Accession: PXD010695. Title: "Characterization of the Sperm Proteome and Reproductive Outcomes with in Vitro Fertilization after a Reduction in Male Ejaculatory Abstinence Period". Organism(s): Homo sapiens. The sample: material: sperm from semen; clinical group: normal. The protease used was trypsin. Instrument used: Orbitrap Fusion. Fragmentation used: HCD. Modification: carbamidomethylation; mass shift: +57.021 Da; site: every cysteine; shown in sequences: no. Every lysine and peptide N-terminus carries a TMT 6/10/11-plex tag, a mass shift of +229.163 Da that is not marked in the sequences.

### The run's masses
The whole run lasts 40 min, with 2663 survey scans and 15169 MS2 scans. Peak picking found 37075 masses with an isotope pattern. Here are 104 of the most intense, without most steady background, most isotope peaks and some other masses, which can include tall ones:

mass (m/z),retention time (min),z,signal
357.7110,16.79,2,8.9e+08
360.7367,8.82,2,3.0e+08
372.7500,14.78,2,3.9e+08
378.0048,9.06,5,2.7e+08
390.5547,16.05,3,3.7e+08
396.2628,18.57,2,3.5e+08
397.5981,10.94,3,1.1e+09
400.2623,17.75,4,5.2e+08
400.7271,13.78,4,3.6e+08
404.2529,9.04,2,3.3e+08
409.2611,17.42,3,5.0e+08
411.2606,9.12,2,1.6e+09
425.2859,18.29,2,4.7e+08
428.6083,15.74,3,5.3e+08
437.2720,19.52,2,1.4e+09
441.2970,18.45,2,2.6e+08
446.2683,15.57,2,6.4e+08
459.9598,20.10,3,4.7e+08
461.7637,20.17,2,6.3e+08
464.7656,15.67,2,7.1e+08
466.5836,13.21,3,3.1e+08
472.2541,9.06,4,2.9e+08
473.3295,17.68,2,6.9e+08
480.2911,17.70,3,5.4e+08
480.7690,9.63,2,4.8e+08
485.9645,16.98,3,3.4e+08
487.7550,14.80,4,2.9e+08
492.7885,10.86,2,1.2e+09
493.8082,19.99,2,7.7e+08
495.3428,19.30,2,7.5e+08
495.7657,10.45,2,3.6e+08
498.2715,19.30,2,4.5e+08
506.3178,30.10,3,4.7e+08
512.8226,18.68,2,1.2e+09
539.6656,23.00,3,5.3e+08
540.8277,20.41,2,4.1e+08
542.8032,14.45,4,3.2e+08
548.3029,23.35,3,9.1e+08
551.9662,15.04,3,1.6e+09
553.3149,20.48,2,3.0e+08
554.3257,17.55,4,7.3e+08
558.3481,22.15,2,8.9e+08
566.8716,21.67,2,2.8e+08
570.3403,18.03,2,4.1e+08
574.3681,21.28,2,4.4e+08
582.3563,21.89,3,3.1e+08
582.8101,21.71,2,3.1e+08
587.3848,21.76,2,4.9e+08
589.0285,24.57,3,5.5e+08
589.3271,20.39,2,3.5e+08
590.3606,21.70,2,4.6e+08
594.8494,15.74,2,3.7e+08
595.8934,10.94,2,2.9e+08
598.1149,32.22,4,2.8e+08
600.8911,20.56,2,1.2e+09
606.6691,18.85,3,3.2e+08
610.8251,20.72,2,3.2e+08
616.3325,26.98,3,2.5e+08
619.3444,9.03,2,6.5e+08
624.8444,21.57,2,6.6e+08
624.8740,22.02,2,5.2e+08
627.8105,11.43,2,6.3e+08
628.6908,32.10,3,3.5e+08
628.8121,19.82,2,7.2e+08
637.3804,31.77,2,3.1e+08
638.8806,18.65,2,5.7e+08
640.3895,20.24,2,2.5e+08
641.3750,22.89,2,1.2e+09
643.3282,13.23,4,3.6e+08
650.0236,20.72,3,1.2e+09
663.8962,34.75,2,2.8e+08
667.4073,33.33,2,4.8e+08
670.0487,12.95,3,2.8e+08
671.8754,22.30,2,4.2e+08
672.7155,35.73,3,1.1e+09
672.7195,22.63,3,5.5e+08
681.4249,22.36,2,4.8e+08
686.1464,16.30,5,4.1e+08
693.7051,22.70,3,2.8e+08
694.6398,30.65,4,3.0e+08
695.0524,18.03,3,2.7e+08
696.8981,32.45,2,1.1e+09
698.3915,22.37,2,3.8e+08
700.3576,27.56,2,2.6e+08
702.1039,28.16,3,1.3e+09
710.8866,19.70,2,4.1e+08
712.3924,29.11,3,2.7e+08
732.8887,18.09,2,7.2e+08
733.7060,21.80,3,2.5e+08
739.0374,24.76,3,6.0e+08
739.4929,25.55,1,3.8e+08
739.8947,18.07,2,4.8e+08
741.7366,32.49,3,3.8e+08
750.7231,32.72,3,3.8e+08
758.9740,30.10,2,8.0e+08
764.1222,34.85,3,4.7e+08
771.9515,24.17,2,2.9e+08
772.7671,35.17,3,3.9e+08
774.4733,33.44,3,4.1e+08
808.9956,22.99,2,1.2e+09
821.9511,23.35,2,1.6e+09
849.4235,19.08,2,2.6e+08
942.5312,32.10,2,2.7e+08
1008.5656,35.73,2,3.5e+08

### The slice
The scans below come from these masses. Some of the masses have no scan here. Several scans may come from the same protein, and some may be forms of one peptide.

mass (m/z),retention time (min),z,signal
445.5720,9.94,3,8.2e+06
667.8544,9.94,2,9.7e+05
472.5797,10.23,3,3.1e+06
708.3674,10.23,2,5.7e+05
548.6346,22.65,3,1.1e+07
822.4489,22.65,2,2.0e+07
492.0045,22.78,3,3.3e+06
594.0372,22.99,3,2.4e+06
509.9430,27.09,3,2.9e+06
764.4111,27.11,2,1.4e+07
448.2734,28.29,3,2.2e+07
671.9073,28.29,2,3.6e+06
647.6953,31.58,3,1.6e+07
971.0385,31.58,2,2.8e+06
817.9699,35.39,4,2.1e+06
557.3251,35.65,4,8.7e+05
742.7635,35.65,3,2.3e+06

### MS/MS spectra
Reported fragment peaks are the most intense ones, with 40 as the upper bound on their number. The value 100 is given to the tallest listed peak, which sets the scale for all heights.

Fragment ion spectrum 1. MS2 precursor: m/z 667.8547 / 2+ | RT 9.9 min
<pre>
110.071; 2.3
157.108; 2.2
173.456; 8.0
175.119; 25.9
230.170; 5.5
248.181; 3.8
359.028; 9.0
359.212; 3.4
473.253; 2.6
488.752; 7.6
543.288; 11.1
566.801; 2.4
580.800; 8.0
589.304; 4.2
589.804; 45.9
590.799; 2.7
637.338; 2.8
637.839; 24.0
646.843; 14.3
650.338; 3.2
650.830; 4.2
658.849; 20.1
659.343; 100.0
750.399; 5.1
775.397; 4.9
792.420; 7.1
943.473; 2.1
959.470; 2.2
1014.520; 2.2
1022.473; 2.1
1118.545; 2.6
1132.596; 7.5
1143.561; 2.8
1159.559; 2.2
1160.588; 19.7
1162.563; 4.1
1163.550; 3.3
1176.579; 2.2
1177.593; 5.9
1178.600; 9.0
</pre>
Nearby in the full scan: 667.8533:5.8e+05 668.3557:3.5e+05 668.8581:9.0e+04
Labelled peaks:
- 659.34: p-NH3++
- 175.12: y1
- 658.85: p-H2O++
- 1160.59: b8
- 543.29: y5
- 580.80: b8++
- 488.75: y8++
- 1132.60: a8
- 792.42: b4
- 230.17: intact tag
- 775.40: b4-NH3
- 359.21: b1
- 1143.56: b8-NH3
- 473.25: b2
- 1014.52: b7-NH3
- 157.11: y1-H2O
- 959.47: y8-NH3
Candidate peptides:
  ENYRPAAER, 99%
Source protein: Dynein axonemal heavy chain 17 (DNAH17, Q9UFH2)

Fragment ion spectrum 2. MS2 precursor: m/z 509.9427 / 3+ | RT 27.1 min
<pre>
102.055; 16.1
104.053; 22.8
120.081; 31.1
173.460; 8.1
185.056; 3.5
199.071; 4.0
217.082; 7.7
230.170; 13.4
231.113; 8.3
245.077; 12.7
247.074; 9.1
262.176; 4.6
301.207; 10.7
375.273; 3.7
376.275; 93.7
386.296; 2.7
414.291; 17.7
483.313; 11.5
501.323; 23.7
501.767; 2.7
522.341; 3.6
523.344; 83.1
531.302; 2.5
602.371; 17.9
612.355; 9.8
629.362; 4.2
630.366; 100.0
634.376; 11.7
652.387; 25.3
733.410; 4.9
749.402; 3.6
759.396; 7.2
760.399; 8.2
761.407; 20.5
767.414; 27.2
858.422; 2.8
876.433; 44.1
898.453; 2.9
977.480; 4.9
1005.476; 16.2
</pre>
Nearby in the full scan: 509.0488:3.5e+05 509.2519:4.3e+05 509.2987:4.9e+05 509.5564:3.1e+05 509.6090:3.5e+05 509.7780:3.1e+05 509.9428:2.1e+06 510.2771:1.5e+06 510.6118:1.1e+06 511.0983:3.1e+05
Labelled peaks:
- 630.37: b4
- 376.28: y1
- 523.34: y2
- 876.43: b6
- 120.08: Imm-F
- 767.41: y4
- 652.39: y3
- 501.32: b3
- 104.05: Imm-M
- 761.41: b5
- 602.37: a4
- 414.29: b2
- 1005.48: b7
- 102.06: Imm-E
- 230.17: intact tag
- 245.08: DE internal
- 634.38: y3-H2O
- 483.31: b3-H2O
- 301.21: b1
- 612.36: b4-H2O
- 247.07: MD internal
- 217.08: SE internal
- 977.48: a7
- 733.41: a5
- 262.18: y2++
- 199.07: SE-H2O internal
- 749.40: y4-H2O
- 898.45: y5
- 858.42: b6-H2O
- 386.30: a2
Candidate peptides:
  ALSEMDEFK, 99%
Source protein: Dynein axonemal heavy chain 17 (DNAH17, Q9UFH2)

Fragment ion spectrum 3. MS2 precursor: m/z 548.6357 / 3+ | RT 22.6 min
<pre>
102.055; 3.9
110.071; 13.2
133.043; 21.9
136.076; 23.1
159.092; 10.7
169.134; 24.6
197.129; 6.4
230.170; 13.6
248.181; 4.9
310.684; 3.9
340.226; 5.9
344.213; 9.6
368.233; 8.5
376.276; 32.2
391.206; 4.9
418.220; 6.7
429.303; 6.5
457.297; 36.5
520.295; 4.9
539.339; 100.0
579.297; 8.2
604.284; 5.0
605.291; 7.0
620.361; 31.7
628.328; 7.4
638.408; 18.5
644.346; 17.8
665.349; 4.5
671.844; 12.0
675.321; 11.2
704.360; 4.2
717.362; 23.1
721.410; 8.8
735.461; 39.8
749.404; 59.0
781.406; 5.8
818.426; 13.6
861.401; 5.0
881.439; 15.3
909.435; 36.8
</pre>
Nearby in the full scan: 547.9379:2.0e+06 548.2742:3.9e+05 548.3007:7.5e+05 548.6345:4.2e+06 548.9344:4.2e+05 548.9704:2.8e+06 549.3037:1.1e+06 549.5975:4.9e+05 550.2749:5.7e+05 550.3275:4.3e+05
Labelled peaks:
- 539.34: y2
- 749.40: b4
- 735.46: y4
- 909.44: b5
- 457.30: b2
- 376.28: y1
- 620.36: b3
- 169.13: PV-CO internal
- 136.08: Imm-Y
- 133.04: Imm-C(cam)
- 638.41: y3
- 881.44: a5
- 230.17: intact tag
- 344.21: b1
- 721.41: a4
- 368.23: y4++
- 429.30: a2
- 197.13: PV internal
- 102.06: Imm-E
Candidate peptides:
  NIYECPVYK, 99%
Source protein: Dynein axonemal heavy chain 17 (DNAH17, Q9UFH2)

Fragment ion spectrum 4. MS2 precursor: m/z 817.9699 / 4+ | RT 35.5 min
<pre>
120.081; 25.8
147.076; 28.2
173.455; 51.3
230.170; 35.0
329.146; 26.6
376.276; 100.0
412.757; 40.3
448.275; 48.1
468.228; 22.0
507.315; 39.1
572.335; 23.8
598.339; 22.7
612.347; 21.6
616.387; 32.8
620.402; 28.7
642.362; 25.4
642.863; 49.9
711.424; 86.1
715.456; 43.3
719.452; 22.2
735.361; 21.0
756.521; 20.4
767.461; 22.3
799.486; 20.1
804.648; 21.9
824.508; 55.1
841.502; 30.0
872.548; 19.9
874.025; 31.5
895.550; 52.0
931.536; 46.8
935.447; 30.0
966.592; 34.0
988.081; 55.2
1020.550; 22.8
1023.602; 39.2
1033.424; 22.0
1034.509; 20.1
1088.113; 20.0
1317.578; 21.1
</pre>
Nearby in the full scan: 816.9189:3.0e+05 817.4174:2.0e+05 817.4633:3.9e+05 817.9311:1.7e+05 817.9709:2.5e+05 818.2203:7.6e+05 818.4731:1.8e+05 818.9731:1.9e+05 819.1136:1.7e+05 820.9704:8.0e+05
Labelled peaks:
- 376.28: y1
- 711.42: b5
- 988.08: y13++
- 824.51: b6
- 895.55: b7
- 931.54: y12++
- 1023.60: y14++
- 230.17: intact tag
- 966.59: b8
- 874.03: y11++
- 329.15: AQE internal
- 598.34: b4
- 719.45: y4
- 1088.11: y15++
Candidate peptides:
  AEPALLAAQEALDTLN(deam)KNNLTELK, 35%
  AEPALLAAQEALDTLNKNN(deam)LTELK, 35%
  AEPALLAAQEALDTLNKN(deam)NLTELK, 25%
Source protein: Dynein axonemal heavy chain 17 (DNAH17, Q9UFH2)

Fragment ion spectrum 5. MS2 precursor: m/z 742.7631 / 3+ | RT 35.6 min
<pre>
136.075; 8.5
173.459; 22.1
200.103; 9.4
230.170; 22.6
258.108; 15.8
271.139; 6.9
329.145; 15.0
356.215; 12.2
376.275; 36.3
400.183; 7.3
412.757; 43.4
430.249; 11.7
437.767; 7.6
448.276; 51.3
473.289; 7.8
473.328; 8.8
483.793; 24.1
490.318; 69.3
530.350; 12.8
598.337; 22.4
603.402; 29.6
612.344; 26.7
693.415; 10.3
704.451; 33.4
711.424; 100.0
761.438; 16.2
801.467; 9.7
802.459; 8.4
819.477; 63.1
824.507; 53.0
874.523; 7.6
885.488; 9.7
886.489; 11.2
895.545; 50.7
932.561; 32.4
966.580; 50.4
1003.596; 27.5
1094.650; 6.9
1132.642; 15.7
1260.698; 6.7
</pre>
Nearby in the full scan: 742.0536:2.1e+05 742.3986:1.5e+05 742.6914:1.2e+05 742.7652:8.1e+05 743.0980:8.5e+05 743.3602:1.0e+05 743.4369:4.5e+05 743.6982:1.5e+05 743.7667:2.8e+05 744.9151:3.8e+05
Labelled peaks:
- 711.42: b5
- 490.32: y2
- 819.48: y5
- 824.51: b6
- 895.55: b7
- 966.58: b8
- 376.28: y1
- 704.45: y4
- 932.56: y6
- 603.40: y3
- 1003.60: y7
- 230.17: intact tag
- 598.34: b4
- 258.11: QE internal
- 1132.64: y8
- 329.15: AQE internal
- 430.25: b2
- 693.42: b5-H2O
- 801.47: y5-H2O
- 200.10: AQ internal
- 473.29: y2-NH3
- 400.18: AAQE internal
- 271.14: AAQ internal
- 1260.70: y9
Candidate peptides:
  AEPALLAAQEALDTLNK, 99%
Source protein: Dynein axonemal heavy chain 17 (DNAH17, Q9UFH2)

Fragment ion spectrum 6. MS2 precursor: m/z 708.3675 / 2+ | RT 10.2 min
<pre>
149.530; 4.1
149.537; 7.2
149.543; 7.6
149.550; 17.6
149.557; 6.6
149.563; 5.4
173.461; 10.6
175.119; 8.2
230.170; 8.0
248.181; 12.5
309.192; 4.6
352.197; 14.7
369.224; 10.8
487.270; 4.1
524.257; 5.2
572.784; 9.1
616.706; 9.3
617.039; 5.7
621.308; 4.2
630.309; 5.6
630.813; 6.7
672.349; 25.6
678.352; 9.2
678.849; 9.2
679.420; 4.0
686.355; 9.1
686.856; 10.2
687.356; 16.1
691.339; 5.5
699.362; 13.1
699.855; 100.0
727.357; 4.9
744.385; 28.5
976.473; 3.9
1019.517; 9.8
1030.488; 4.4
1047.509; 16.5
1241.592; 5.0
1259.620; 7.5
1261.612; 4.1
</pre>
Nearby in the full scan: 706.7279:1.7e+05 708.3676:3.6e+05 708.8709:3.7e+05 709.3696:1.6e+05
Labelled peaks:
- 699.86: p-NH3++
- 744.39: b4
- 672.35: y6
- 1047.51: b7
- 352.20: y3-NH3
- 699.36: p-H2O++
- 369.22: y3
- 1019.52: a7
- 572.78: b8++
- 175.12: y1
- 230.17: intact tag
- 524.26: b7++
- 727.36: b4-NH3
- 1030.49: b7-NH3
- 621.31: b9++
- 976.47: b6
Candidate peptides:
  NREDMTAPPR, 99%
Source protein: Dynein axonemal heavy chain 17 (DNAH17, Q9UFH2)

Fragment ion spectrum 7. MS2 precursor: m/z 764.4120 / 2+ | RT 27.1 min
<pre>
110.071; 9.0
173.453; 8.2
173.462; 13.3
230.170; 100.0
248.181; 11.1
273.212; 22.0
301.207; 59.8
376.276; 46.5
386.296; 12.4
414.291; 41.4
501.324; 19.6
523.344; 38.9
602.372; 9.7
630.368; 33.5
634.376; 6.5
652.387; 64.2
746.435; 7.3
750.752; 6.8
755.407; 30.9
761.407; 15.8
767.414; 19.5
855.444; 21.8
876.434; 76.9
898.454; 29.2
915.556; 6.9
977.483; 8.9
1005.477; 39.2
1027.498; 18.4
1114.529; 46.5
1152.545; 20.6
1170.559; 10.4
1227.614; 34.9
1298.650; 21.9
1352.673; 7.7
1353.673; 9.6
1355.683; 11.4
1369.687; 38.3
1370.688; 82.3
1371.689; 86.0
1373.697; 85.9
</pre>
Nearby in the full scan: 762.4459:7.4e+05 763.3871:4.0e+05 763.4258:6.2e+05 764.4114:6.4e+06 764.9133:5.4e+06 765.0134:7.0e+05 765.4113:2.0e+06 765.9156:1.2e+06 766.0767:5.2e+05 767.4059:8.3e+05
The same neutral mass as scan 2, at another charge and at about the same time. Shared peaks include scan 2's b5, b6, b7, y1, y2, y3, y4 and y5.
Labelled peaks:
- 230.17: intact tag
- 876.43: b6
- 652.39: y3
- 301.21: b1
- 376.28: y1
- 1114.53: y7
- 414.29: b2
- 1005.48: b7
- 523.34: y2
- 1227.61: y8
- 630.37: b4
- 755.41: p-H2O++
- 898.45: y5
- 273.21: a1
- 1152.55: b8
- 501.32: b3
- 767.41: y4
- 1027.50: y6
- 761.41: b5
- 386.30: a2
- 602.37: a4
- 977.48: a7
- 634.38: y3-H2O
Candidate peptides:
  ALSEMDEFK, 99%
Source protein: Dynein axonemal heavy chain 17 (DNAH17, Q9UFH2)

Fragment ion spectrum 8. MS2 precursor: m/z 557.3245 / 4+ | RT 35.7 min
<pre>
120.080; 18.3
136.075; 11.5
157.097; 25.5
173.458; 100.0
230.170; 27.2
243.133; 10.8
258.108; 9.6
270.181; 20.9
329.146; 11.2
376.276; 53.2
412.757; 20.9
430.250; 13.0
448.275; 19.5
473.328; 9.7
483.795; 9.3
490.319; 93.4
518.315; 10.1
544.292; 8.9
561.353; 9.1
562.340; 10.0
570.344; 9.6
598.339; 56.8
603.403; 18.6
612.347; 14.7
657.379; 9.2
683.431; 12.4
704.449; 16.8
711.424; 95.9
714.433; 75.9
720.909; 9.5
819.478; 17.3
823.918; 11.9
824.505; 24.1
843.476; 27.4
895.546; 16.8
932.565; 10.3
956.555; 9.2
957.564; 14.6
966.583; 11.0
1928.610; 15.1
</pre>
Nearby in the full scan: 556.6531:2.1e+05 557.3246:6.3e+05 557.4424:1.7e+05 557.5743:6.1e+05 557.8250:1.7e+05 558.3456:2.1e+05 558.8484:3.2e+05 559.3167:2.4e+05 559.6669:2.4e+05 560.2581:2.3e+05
The same neutral mass as scan 5, at another charge and at about the same time. Recurring here: that scan's b7, b8, y1, y2, y3, y4, y5 and y6.
Labelled peaks:
- 711.42: b5
- 490.32: y2
- 598.34: b4
- 376.28: y1
- 230.17: intact tag
- 824.51: b6
- 603.40: y3
- 819.48: y5
- 895.55: b7
- 704.45: y4
- 430.25: b2
- 683.43: a5
- 329.15: AQE internal
- 966.58: b8
- 932.57: y6
- 258.11: QE internal
- 570.34: a4
Candidate peptides:
  AEPALLAAQEALDTLNK, 99%
Source protein: Dynein axonemal heavy chain 17 (DNAH17, Q9UFH2)

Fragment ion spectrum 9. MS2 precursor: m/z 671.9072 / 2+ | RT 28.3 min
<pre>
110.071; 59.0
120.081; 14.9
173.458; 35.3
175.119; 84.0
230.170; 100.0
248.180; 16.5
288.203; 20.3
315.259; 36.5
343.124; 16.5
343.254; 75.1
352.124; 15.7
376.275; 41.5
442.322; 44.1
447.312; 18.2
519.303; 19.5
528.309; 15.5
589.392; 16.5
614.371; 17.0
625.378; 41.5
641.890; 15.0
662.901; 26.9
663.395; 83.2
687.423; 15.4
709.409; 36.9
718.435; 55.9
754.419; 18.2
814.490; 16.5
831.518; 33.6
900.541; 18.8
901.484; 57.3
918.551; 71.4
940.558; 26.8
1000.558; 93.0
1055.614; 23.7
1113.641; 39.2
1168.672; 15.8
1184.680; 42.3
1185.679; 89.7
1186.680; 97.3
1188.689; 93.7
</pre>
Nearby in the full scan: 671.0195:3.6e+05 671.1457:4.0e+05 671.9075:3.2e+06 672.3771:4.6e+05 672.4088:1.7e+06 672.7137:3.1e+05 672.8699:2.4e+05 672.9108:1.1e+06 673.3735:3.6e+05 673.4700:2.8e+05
Labelled peaks:
- 230.17: intact tag
- 1000.56: y8
- 175.12: y1
- 663.40: p-NH3++
- 343.25: b1
- 918.55: b6
- 110.07: Imm-H
- 901.48: y7
- 718.44: b4
- 442.32: b2
- 625.38: y5
- 315.26: a1
- 831.52: b5
- 662.90: p-H2O++
- 1055.61: b7
- 288.20: y2
- 519.30: b7-H2O++
- 900.54: b6-H2O
- 754.42: y6
- 589.39: b3
- 528.31: b7++
- 120.08: Imm-F
Candidate peptides:
  LVFEISHLR, 99%
Source protein: Dynein axonemal heavy chain 17 (DNAH17, Q9UFH2)

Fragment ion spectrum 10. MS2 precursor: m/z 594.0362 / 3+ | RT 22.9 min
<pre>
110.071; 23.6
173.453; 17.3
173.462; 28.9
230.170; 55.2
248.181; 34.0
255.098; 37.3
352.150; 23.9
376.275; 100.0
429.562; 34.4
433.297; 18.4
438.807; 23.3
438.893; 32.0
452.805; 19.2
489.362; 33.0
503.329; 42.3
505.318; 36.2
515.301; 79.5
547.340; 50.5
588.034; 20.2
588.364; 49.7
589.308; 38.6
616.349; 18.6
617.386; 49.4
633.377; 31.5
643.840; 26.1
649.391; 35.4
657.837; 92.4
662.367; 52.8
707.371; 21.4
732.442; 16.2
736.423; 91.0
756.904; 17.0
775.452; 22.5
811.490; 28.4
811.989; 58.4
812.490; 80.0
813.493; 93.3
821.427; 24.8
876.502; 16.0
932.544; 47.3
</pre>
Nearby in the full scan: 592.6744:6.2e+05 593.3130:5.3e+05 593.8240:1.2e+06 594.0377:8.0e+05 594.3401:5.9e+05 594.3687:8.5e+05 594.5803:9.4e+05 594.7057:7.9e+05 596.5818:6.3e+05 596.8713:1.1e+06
Labelled peaks:
- 376.28: y1
- 230.17: intact tag
- 662.37: y4
- 547.34: y3
- 588.36: p-NH3+++
- 617.39: b7++
- 503.33: b5++
- 775.45: y5
- 588.03: p-H2O+++
- 452.81: b4++
- 433.30: y2
- 876.50: y6
Candidate peptides:
  KLGFTIDNGK, 99%
Source protein: Dynein axonemal heavy chain 17 (DNAH17, Q9UFH2)

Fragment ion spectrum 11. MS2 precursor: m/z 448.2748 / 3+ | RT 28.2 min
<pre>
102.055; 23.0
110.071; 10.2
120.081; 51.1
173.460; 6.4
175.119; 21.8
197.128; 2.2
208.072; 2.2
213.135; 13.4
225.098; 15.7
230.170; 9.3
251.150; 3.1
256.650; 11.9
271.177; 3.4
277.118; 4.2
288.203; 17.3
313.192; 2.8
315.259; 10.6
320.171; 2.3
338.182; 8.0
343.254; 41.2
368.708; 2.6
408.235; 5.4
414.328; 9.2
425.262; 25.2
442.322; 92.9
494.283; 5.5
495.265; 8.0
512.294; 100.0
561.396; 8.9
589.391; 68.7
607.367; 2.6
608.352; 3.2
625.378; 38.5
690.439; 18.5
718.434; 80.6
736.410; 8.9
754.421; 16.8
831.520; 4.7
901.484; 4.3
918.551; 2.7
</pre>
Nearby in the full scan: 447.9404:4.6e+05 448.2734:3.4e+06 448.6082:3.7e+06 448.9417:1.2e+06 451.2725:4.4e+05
Same neutral mass as scan 9, in a different charge state and at about the same time. Recurring here: scan 9's b4, b5, b6, y1, y2, y5, y6 and y7.
Labelled peaks:
- 512.29: y4
- 442.32: b2
- 718.43: b4
- 589.39: b3
- 120.08: Imm-F
- 343.25: b1
- 625.38: y5
- 425.26: y3
- 102.06: Imm-E
- 175.12: y1
- 690.44: a4
- 288.20: y2
- 754.42: y6
- 225.10: SH internal
- 213.14: y3++
- 256.65: y4++
- 315.26: a1
- 110.07: Imm-H
- 230.17: intact tag
- 414.33: a2
- 736.41: y6-H2O
- 561.40: a3
- 338.18: ISH internal
- 495.27: y4-NH3
- 494.28: y4-H2O
- 408.24: y3-NH3
- 831.52: b5
- 901.48: y7
- 277.12: FE internal
- 271.18: y2-NH3
- 608.35: y5-NH3
- 251.15: HL internal
- 313.19: y5++
- 918.55: b6
- 607.37: y5-H2O
- 368.71: y6-H2O++
- 320.17: ISH-H2O internal
Candidate peptides:
  LVFEISHLR, 99%
Source protein: Dynein axonemal heavy chain 17 (DNAH17, Q9UFH2)

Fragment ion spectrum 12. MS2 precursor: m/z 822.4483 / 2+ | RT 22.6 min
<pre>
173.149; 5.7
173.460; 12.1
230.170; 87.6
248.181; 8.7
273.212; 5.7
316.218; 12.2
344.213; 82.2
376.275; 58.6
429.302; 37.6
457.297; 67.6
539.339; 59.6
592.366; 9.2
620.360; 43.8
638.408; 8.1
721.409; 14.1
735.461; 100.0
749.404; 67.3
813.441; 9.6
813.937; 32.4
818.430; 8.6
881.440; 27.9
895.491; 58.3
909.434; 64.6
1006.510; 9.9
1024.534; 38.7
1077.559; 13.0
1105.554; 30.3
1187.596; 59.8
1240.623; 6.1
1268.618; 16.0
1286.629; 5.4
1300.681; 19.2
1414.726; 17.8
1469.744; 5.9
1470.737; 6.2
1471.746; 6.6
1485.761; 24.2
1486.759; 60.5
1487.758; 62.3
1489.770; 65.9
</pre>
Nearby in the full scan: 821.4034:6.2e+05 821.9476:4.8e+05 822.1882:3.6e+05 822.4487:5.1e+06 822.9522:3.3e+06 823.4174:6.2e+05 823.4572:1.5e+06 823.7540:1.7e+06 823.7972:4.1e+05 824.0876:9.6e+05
Same neutral mass as scan 3, at another charge and at about the same time. The peaks in common include scan 3's b2, b3, b4, b5, y1, y2, y3 and y4.
Labelled peaks:
- 735.46: y4
- 230.17: intact tag
- 344.21: b1
- 457.30: b2
- 749.40: b4
- 909.43: b5
- 1187.60: y7
- 539.34: y2
- 376.28: y1
- 895.49: y5
- 620.36: b3
- 1024.53: y6
- 429.30: a2
- 813.94: p-NH3++
- 1105.55: b7
- 881.44: a5
- 1300.68: y8
- 1268.62: b8
- 721.41: a4
- 1077.56: a7
- 316.22: a1
- 813.44: p-H2O++
- 592.37: a3
- 638.41: y3
- 1240.62: a8
Candidate peptides:
  NIYECPVYK, 99%
Source protein: Dynein axonemal heavy chain 17 (DNAH17, Q9UFH2)

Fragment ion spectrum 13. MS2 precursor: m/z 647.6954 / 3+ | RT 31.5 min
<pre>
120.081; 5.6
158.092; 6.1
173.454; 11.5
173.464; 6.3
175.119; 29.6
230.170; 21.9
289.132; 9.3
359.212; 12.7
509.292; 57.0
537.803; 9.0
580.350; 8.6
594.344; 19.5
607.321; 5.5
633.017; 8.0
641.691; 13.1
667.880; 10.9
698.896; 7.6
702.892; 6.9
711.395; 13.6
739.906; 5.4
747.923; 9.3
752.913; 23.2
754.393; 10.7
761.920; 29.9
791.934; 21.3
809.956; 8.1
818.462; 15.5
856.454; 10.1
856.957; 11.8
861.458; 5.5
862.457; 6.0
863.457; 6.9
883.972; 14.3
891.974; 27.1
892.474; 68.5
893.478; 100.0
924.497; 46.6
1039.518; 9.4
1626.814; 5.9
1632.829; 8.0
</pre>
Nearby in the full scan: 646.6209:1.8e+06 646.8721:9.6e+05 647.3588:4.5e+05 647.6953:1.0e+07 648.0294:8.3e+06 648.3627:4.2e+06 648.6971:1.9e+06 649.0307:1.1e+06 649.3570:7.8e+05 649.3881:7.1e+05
Labelled peaks:
- 509.29: b4++
- 924.50: y8
- 761.92: b9++
- 175.12: y1
- 752.91: b9-H2O++
- 230.17: intact tag
- 791.93: y11++
- 594.34: b6++
- 818.46: b10++
- 711.40: b8++
- 641.69: p-H2O+++
- 359.21: b1
- 667.88: b7++
- 754.39: y6
- 1039.52: y9
- 289.13: y2-NH3
- 537.80: b5++
- 698.90: y10++
- 158.09: y1-NH3
- 120.08: Imm-F
- 607.32: y5
Candidate peptides:
  EWKDGLFSTIMR, 99%
Source protein: Dynein axonemal heavy chain 17 (DNAH17, Q9UFH2)

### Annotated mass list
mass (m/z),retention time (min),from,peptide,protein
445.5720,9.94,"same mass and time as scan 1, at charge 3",ENYRPAAER,DNAH17
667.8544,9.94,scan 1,ENYRPAAER,DNAH17
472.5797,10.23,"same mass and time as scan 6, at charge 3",NREDMTAPPR,DNAH17
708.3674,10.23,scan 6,NREDMTAPPR,DNAH17
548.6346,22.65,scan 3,NIYECPVYK,DNAH17
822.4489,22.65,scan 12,NIYECPVYK,DNAH17
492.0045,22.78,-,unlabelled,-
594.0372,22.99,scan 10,KLGFTIDNGK,DNAH17
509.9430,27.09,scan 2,ALSEMDEFK,DNAH17
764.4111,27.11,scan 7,ALSEMDEFK,DNAH17
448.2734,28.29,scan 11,LVFEISHLR,DNAH17
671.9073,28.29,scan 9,LVFEISHLR,DNAH17
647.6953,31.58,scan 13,EWKDGLFSTIMR,DNAH17
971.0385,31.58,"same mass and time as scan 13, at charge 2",EWKDGLFSTIMR,DNAH17
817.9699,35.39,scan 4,AEPALLAAQEALDTLN(deam)KNNLTELK (site uncertain),DNAH17
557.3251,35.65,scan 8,AEPALLAAQEALDTLNK,DNAH17
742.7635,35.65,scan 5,AEPALLAAQEALDTLNK,DNAH17

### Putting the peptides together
- Scans 1, 2, 3, 4, 5, 6, 7, 8, 9, 10, 11, 12 and 13: 9 peptides of Dynein axonemal heavy chain 17 (DNAH17, Q9UFH2). These scans cover residues 2177-2188, 2241-2249, 3129-3152, 3649-3657, 3779-3787, 3895-3904, 4360-4369 and 4420-4428 of its 4462 residues.